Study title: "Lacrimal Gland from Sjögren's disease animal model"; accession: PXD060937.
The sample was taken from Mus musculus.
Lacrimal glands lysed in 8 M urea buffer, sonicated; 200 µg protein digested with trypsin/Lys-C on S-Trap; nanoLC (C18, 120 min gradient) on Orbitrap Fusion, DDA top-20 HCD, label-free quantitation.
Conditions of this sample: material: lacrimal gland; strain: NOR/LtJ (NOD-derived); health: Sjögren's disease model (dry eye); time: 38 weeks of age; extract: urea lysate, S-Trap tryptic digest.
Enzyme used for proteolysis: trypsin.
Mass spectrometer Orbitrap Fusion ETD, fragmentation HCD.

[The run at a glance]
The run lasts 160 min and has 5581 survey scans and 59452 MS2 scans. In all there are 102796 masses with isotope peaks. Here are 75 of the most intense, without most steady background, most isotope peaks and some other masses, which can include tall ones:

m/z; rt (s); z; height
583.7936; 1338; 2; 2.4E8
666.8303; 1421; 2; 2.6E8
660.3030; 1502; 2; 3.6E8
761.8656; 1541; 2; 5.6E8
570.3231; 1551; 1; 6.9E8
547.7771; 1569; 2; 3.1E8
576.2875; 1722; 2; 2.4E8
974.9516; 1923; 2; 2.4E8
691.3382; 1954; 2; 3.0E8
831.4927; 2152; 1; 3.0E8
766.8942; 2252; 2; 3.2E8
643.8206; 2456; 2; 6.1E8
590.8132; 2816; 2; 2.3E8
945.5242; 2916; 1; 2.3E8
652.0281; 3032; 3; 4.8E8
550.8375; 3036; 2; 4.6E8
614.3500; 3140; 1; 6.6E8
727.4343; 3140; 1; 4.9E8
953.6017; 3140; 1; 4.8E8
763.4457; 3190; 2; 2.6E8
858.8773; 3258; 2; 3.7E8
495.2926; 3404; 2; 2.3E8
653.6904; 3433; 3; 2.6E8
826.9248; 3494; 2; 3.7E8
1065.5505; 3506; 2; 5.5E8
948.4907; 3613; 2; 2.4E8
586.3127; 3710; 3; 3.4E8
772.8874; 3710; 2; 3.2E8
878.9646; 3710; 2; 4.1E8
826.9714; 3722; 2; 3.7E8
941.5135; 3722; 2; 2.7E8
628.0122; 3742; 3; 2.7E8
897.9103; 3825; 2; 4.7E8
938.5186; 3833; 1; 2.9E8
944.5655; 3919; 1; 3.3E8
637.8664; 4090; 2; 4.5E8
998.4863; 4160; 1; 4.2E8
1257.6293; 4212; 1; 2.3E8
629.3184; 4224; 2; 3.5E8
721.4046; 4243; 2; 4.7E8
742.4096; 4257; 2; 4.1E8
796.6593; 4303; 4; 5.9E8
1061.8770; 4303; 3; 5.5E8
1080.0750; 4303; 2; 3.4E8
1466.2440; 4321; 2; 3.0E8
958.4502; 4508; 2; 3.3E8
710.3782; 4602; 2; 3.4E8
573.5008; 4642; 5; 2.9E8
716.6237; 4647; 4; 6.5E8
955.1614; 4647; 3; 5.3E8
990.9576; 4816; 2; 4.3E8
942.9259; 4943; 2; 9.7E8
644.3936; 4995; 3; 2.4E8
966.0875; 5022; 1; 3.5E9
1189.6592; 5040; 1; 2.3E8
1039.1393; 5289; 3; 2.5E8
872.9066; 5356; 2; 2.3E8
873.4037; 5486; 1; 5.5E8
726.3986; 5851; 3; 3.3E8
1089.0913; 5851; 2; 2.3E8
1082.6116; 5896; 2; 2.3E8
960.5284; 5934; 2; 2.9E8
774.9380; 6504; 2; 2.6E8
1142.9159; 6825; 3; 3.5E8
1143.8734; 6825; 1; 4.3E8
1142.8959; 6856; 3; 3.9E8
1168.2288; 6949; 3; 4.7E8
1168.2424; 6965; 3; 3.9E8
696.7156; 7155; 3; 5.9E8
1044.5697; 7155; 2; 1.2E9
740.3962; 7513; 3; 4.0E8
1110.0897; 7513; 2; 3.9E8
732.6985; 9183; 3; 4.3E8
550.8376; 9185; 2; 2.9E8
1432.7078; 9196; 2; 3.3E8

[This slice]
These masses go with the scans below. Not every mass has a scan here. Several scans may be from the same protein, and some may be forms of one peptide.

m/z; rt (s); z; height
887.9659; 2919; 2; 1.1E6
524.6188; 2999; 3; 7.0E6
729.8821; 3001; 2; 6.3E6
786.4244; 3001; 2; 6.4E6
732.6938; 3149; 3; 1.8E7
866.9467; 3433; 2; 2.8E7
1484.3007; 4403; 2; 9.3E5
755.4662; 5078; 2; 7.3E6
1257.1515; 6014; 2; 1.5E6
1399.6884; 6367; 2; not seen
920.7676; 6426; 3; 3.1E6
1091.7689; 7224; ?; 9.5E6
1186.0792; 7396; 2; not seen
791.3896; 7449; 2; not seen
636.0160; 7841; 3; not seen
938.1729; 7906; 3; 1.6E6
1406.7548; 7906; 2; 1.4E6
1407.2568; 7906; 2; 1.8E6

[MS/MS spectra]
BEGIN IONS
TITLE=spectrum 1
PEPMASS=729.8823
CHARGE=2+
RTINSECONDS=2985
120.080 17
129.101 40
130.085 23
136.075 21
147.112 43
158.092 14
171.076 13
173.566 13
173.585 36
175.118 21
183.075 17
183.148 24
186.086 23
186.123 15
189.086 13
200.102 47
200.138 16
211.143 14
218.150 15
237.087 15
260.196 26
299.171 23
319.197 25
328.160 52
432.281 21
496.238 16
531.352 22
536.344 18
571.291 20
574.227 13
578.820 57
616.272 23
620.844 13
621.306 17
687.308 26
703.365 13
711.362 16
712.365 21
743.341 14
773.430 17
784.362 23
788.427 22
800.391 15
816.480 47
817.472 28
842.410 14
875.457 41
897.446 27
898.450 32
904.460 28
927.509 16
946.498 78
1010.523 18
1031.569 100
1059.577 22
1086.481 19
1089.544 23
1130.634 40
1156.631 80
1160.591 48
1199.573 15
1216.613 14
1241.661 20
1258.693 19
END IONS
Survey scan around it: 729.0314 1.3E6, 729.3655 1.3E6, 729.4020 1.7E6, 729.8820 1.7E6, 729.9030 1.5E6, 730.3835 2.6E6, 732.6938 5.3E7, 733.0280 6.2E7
What each peak is: 1156.63 y10; 946.50 y8; 578.82 y10^2; 147.11 y1; 875.46 y7; 129.10 y1-18; 260.20 y2; 130.09 y1-17; 1059.58 y9; 788.43 y6; 136.08 Imm-Y; 1086.48 b10; 536.34 y4; 496.24 b5-17; 1199.57 b11; 189.09 b2; 171.08 b2-18
Peptide call: TSNPLASHDYILK
Assignment confidence: high

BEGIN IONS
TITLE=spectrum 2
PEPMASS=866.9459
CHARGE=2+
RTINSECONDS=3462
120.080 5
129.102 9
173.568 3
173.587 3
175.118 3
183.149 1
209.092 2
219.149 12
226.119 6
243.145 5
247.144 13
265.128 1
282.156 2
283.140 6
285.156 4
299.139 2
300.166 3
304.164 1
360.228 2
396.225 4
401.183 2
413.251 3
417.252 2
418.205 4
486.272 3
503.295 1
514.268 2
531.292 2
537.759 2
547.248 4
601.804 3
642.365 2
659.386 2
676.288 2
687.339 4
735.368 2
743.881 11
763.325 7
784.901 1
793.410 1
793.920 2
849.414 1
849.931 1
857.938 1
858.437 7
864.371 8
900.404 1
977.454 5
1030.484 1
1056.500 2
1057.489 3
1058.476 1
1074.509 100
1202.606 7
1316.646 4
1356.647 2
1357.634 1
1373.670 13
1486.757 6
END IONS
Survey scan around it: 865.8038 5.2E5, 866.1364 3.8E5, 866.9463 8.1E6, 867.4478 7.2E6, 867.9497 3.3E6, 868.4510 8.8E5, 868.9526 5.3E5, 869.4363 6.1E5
What each peak is: no assignments
Peptide call: not identified

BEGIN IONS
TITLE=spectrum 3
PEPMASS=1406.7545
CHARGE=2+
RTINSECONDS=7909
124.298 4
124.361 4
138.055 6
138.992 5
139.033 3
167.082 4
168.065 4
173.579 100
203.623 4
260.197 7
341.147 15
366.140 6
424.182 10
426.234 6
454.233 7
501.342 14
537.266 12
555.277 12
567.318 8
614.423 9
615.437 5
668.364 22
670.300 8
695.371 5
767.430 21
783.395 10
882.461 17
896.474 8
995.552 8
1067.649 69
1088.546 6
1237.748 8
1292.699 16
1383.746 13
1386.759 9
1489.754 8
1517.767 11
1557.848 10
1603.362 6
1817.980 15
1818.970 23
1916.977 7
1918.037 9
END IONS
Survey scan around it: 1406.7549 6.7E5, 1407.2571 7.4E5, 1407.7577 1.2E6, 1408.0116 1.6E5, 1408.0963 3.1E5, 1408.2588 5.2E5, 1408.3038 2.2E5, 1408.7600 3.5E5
What each peak is: 1067.65 y10; 1818.97 y18 13C; 1292.70 y26^2; 341.15 PEN internal; 1817.98 y18; 501.34 y5; 555.28 PN[Deamidated]GATL internal; 783.40 b8; 1386.76 y13; 614.42 y6; 995.55 b10; 670.30 b7; 567.32 PENLI internal; 896.47 b9; 1237.75 y12; 454.23 IPEN internal; 260.20 y2
Peptide call: DIPN[Deamidated]GATLLVGGFGLC[Methylthio]GIPENLIGALLK
Assignment confidence: fairly high

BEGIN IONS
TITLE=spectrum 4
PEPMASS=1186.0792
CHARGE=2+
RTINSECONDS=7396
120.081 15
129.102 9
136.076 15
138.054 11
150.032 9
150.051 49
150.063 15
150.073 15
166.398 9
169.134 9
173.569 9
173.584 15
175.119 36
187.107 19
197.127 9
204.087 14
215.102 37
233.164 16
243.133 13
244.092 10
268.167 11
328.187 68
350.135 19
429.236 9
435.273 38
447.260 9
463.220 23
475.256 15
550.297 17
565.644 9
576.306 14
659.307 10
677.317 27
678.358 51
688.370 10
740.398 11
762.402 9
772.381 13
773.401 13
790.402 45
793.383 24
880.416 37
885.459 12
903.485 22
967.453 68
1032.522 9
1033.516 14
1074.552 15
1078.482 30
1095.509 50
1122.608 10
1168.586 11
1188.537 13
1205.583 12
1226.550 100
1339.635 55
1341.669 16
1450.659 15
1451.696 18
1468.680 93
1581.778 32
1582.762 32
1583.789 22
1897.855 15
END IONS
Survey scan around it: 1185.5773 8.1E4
What each peak is: 1226.55 y10; 1468.68 y12; 328.19 b3; 967.45 y8; 1339.64 y11; 678.36 y5; 1095.51 y9; 790.40 b7; 435.27 y3; 880.42 y7; 215.10 b2; 175.12 y1; 1581.78 y13; 1078.48 y9-17; 677.32 b6; 793.38 y6; 463.22 LFSD internal; 903.49 b8; 350.14 FSD internal; 187.11 a2; 550.30 y4; 120.08 Imm-F; 1450.66 y12-18; 475.26 b4; 243.13 IE internal; 772.38 b7-18; 244.09 DQ internal; 659.31 b6-18; 429.24 SDLI internal; 762.40 a7; 1032.52 b9; 447.26 a4
Peptide call: DVLFSDLIELMQSSDQDFLR
Assignment confidence: high

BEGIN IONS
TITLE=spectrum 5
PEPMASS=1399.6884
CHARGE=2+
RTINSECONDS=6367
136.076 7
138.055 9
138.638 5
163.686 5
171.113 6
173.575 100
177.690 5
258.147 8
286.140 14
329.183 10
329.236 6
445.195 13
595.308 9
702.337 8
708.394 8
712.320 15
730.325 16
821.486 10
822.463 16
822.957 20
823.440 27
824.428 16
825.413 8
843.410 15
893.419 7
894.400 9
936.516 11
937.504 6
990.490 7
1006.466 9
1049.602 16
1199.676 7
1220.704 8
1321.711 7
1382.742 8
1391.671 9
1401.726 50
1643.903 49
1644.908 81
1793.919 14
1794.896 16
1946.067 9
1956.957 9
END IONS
What each peak is: 1644.91 y16 13C; 1643.90 y16; 823.44 y8; 730.33 b7; 1049.60 y10; 822.46 y16^2; 712.32 b7-18; 843.41 b8; 286.14 b3; 445.20 LSDE internal; 936.52 y9; 329.18 y3-17; 595.31 PPETAV internal; 1006.47 b9; 258.15 a3; 136.08 Imm-Y
Peptide call: DGILSDEIYC[Methylthio]PPETAVLLGSYAVQAK
Assignment confidence: fairly high

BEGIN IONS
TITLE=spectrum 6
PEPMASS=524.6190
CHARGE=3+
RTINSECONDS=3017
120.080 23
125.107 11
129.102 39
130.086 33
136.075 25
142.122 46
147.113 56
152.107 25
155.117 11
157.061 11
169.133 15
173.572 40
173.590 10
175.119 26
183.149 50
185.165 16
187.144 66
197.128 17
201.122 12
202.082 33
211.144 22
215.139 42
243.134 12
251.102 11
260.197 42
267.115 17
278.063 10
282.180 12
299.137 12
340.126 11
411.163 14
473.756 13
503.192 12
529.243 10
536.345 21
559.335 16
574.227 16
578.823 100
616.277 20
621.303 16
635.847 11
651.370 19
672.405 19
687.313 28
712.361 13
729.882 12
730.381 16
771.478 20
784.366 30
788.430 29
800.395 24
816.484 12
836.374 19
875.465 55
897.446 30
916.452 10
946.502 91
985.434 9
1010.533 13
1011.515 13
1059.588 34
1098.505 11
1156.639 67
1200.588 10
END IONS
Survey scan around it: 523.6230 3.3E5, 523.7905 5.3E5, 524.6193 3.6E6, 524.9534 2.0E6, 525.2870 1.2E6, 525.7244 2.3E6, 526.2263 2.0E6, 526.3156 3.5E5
Against scan 1, the neutral mass is about 113.09 Da heavier. The two peak together, so the shorter may have broken off the longer in the ion source. Shared peaks include scan 1's y2, y4, y6, y7, y8, y9, y10 and y10^2.
What each peak is: 578.82 y10^2; 946.50 y8; 1156.64 y10; 187.14 y3^2; 147.11 y1; 875.47 y7; 183.15 PL-28 internal; 260.20 y2; 215.14 b2; 129.10 y1-18; 1059.59 y9; 130.09 y1-17; 202.08 SN internal; 788.43 y6; 136.08 Imm-Y; 211.14 PL internal; 536.35 y4; 651.37 y5; 197.13 b2-18; 730.38 y13^2 13C; 621.30 PLASHD internal; 411.16 ASHD internal; 473.76 y8^2; 282.18 PLA internal; 503.19 SHDY internal; 729.88 y13^2; 299.14 SNP internal; 340.13 SHD internal; 635.85 y11^2; 529.24 HDYI internal
Peptide call: LTSNPLASHDYILK
Assignment confidence: high

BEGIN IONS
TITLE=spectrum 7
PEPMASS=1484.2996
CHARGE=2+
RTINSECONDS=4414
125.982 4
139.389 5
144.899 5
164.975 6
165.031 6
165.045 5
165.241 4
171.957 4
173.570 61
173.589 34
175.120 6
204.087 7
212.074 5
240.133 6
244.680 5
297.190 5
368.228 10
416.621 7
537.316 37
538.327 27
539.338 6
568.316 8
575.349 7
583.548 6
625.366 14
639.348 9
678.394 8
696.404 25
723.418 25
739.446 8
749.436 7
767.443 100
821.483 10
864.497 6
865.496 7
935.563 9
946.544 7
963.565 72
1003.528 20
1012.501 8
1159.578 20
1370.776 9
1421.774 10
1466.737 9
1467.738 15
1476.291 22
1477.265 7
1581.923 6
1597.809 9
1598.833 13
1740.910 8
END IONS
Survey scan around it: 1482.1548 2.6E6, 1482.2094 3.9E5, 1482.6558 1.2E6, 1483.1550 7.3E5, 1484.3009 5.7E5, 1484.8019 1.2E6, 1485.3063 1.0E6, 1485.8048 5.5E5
What each peak is: 767.44 b9; 963.57 b11; 537.32 y5; 538.33 b6; 696.40 b8; 723.42 y7; 1159.58 y11; 625.37 b7; 368.23 b4; 935.56 a11; 1370.78 b16; 1597.81 y15; 1012.50 y10; 739.45 a9; 678.39 b8-18; 749.44 b9-18; 946.54 b11-17; 240.13 PAA internal; 864.50 b10; 175.12 y1; 297.19 b3
Peptide call: KPAAGLSAAPVPPAAAPLLDFSSDSVPPAPR
Assignment confidence: fairly high

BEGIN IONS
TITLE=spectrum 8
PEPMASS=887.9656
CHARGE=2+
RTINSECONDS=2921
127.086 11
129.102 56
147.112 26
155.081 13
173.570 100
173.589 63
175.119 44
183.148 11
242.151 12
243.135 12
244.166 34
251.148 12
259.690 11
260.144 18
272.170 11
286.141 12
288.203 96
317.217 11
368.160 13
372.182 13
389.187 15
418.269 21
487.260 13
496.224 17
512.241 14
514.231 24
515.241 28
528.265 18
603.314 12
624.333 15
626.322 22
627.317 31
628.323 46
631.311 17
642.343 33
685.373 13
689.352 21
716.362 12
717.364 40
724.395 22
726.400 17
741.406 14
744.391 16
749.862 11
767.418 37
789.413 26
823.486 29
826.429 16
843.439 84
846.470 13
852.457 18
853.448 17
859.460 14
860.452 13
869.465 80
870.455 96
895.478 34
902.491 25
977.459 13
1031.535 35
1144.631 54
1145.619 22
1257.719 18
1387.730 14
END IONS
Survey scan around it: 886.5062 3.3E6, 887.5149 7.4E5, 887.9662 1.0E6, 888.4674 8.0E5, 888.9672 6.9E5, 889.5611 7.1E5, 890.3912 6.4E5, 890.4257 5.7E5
What each peak is: 129.10 y1-18; 1144.63 y11; 628.32 y6-17; 1031.54 y10; 244.17 y2; 789.41 y8; 147.11 y1; 902.49 y9; 1257.72 y12; 260.14 b2; 631.31 b5; 744.39 b6; 389.19 b3; 685.37 y13-17^2; 603.31 a5
Peptide call: MKEEIIELSGVSSQPK
Assignment confidence: high

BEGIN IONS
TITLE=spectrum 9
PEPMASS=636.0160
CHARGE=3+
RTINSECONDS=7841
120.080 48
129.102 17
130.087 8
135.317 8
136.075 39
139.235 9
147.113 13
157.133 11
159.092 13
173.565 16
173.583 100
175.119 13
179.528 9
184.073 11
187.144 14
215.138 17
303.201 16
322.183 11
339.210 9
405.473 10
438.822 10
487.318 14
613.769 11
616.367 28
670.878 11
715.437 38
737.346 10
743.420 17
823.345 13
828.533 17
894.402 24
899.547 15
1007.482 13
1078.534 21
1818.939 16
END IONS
What each peak is: 120.08 Imm-F; 715.44 y7; 616.37 y6; 894.40 b9; 1078.53 b11; 129.10 y1-18; 828.53 y8; 303.20 y3; 899.55 y9; 487.32 y5; 1007.48 b10; 147.11 y1; 130.09 y1-17
Peptide call: GPGTSFEFALAIVEALVGK
Assignment confidence: fairly high

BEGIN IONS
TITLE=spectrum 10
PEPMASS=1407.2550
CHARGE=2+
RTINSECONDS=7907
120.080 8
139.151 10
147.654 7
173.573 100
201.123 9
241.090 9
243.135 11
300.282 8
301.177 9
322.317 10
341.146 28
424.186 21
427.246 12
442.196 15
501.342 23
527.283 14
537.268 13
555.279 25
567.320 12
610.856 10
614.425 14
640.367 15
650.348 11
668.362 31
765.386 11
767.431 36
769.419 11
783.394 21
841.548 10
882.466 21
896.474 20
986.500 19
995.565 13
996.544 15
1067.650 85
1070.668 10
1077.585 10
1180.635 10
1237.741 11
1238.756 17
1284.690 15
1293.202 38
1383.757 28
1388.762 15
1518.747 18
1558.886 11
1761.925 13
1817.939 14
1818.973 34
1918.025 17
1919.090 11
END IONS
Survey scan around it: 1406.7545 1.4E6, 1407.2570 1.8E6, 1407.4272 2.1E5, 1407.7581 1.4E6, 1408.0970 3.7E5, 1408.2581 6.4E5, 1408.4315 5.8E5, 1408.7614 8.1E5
What each peak is: 1067.65 y10; 341.15 PEN internal; 555.28 PN[Deamidated]GATL internal; 501.34 y5; 783.39 b8; 896.47 b9; 442.20 PN[Deamidated]GAT internal; 1817.94 y18; 614.43 y6; 1237.74 y12; 765.39 b8-18; 841.55 y8; 201.12 a2; 120.08 Imm-F
Peptide call: DIPN[Deamidated]GATLLVGGFGLC[Methylthio]GIPENLIGALLK with an M+1 precursor
Assignment confidence: fairly high

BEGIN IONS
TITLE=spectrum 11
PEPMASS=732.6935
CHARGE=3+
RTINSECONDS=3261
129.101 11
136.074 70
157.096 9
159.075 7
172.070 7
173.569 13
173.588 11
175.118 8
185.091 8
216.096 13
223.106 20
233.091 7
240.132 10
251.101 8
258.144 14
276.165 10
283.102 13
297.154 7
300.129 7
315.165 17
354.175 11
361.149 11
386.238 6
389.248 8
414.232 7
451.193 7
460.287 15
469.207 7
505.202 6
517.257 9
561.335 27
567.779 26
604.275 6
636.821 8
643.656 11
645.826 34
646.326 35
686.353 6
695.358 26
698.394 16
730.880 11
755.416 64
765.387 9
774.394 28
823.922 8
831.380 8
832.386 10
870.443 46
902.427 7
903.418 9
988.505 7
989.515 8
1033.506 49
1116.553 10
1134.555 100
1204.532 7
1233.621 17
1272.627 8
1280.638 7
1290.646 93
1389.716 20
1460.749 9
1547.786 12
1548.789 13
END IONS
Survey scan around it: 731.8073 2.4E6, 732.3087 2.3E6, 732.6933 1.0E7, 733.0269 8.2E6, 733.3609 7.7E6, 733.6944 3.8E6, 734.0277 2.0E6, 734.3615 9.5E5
What each peak is: no assignments
Peptide call: no confident match

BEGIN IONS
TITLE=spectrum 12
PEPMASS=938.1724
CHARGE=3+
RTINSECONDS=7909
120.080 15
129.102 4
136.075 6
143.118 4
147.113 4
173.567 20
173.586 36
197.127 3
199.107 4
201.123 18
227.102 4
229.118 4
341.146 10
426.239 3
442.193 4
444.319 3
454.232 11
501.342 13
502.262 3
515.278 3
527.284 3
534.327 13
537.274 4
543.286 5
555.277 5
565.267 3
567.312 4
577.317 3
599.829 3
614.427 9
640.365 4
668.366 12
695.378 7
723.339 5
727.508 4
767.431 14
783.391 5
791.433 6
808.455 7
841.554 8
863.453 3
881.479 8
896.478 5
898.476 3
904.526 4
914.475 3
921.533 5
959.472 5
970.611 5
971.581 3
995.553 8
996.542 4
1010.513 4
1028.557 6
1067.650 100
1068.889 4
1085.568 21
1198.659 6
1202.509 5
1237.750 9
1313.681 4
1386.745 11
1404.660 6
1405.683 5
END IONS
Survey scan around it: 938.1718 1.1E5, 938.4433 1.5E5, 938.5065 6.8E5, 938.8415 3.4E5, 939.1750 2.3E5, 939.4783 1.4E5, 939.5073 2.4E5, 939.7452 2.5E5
The same neutral mass as scan 3, at another charge and at about the same time. Shared peaks include that scan's b8, b9, b10, y5, y6, y10, y12 and y13.
What each peak is: 1067.65 y10; 201.12 a2; 120.08 Imm-F; 534.33 y10^2; 501.34 y5; 454.23 IPEN internal; 1386.75 y13; 341.15 PEN internal; 1237.75 y12; 614.43 y6; 995.55 b10; 841.55 y8; 783.39 b8; 555.28 PN[Deamidated]GATL internal; 970.61 y9; 896.48 b9; 1313.68 b14; 147.11 y1; 567.31 PENLI internal; 229.12 b2; 727.51 y7; 442.19 PN[Deamidated]GAT internal; 199.11 PE-28 internal; 227.10 PE internal; 129.10 y1-18; 444.32 y4
Peptide call: DIPN[Deamidated]GATLLVGGFGLC[Methylthio]GIPENLIGALLK
Assignment confidence: fairly high

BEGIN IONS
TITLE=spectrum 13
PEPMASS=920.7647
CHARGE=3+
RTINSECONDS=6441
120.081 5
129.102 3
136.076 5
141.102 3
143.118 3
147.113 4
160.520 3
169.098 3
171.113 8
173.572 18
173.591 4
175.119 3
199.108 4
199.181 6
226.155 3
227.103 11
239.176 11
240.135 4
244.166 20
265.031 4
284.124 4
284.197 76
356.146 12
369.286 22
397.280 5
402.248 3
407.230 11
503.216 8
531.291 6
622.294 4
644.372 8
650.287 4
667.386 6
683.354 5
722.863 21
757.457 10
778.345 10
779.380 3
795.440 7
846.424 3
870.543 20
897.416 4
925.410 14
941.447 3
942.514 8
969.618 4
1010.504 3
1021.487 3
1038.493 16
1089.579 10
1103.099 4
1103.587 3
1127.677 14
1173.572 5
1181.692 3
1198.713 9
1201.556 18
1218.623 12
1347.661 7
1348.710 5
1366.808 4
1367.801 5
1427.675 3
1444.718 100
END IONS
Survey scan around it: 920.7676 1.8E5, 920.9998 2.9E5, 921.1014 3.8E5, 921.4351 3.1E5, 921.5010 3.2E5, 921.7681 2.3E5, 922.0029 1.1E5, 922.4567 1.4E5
What each peak is: 870.54 y7; 1127.68 y10; 757.46 y6; 1198.71 y11; 644.37 y5; 531.29 y4; 1367.80 y13 13C; 1366.81 y13; 265.03 b2; 969.62 y8; 175.12 y1; 402.25 y3; 1181.69 y11-17
Peptide call: DC[Methylthio]VGPEVENAC[Methylthio]ANPAAGTVILLENLR
Assignment confidence: fairly high
Likely interfering peptide: LGLIPEEFFQFLYPK/2 at m/z 921.00, with 147.11 y1; 171.11 b2; 244.17 y2; 284.20 b3; 397.28 b4; 407.23 y3; 667.39 y5; 795.44 y6; 942.51 y7; 1089.58 y8; 1218.62 y9; 1347.66 y10; 1444.72 y11

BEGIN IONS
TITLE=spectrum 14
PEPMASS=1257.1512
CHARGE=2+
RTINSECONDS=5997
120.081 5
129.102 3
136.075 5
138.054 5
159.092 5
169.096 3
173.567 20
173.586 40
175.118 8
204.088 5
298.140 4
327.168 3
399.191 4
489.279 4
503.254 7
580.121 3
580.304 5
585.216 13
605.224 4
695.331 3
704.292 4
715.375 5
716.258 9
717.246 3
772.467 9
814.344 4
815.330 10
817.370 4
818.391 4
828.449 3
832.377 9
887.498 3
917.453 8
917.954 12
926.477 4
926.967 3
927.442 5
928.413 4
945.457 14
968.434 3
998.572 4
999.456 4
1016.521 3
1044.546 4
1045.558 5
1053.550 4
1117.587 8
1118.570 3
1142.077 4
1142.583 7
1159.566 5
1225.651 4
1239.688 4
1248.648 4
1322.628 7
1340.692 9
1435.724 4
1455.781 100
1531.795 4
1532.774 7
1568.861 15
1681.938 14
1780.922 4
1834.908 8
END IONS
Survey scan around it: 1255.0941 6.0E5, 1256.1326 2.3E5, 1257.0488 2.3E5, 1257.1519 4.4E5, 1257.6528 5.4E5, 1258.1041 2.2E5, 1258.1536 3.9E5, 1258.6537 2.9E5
What each peak is: 1455.78 y13; 1568.86 y14; 1681.94 y15; 585.22 b6-17; 815.33 b8-17; 1340.69 y12-18; 716.26 b7-17; 772.47 y7; 1117.59 y10; 175.12 y1; 927.44 b9-18; 928.41 b9-17; 1248.65 precursor-17^2; 489.28 y4; 814.34 b8-18; 887.50 y8; 1016.52 y9
Peptide call: QSGVDDMVLLPQITEDAIVSNLR
Assignment confidence: fairly high

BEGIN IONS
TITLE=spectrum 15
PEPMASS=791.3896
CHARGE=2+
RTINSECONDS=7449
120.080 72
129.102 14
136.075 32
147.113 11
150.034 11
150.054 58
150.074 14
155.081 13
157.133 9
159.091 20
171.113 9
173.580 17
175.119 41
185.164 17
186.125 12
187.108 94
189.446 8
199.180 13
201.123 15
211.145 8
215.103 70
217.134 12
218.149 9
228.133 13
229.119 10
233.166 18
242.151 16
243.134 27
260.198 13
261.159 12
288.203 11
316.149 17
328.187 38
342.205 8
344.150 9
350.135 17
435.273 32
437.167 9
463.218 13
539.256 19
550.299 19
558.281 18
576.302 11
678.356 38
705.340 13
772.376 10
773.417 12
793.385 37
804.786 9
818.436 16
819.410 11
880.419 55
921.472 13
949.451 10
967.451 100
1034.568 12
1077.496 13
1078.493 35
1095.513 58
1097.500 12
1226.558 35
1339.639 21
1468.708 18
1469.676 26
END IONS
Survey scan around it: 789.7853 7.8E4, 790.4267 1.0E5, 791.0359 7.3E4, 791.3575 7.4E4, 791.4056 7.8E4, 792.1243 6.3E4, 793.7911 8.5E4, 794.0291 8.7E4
Compared with scan 4, this peptide measures about 789.38 Da lighter. Recurring here: that scan's y4, y5, y6, y7, y8, y9, y10 and y11.
What each peak is: 967.45 y8; 120.08 Imm-F; 1095.51 y9; 880.42 y7; 175.12 y1; 678.36 y5; 793.39 y6; 1226.56 y10; 1078.49 y9-17; 435.27 y3; 243.13 b2; 1339.64 y11; 550.30 y4; 539.26 y9-18^2; 233.17 FL-28 internal; 1077.50 y9-18; 261.16 FL internal; 288.20 y2; 949.45 y8-18
Peptide call: IELMQSSDQDFLR
Assignment confidence: fairly high

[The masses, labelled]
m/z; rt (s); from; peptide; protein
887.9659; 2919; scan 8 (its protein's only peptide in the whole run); MKEEIIELSGVSSQPK; Ms4a1 (rests on one peptide)
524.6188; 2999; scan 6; LTSNPLASHDYILK; Ergic1
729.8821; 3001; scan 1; TSNPLASHDYILK; Ergic1
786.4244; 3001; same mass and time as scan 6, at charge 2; LTSNPLASHDYILK; Ergic1
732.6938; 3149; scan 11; unlabelled; -
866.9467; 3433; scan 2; unlabelled; -
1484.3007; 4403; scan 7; KPAAGLSAAPVPPAAAPLLDFSSDSVPPAPR; Rtn4
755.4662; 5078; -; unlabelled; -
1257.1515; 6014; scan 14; QSGVDDMVLLPQITEDAIVSNLR; Myo1f
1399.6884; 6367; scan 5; DGILSDEIYC[Methylthio]PPETAVLLGSYAVQAK; Ezr
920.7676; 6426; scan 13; DC[Methylthio]VGPEVENAC[Methylthio]ANPAAGTVILLENLR; Pgk1
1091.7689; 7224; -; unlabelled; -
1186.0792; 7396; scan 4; DVLFSDLIELMQSSDQDFLR; Myo1f
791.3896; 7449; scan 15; IELMQSSDQDFLR; Myo1f
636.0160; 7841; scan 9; GPGTSFEFALAIVEALVGK; Park7
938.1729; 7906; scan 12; DIPN[Deamidated]GATLLVGGFGLC[Methylthio]GIPENLIGALLK; Oxct1
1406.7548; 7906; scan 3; DIPN[Deamidated]GATLLVGGFGLC[Methylthio]GIPENLIGALLK; Oxct1
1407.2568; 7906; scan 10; DIPN[Deamidated]GATLLVGGFGLC[Methylthio]GIPENLIGALLK with an M+1 precursor; Oxct1

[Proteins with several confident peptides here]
- Scans 1 and 6: 2 peptides of Endoplasmic reticulum-Golgi intermediate compartment protein 1 (Ergic1, Q9DC16). These scans cover residues 177-190 of its 290 residues.
- Scans 4, 14 and 15: 3 peptides of Myosin IF (Myo1f, Q8CG29). These scans cover residues 16-38 and 522-541 of its 1098 residues.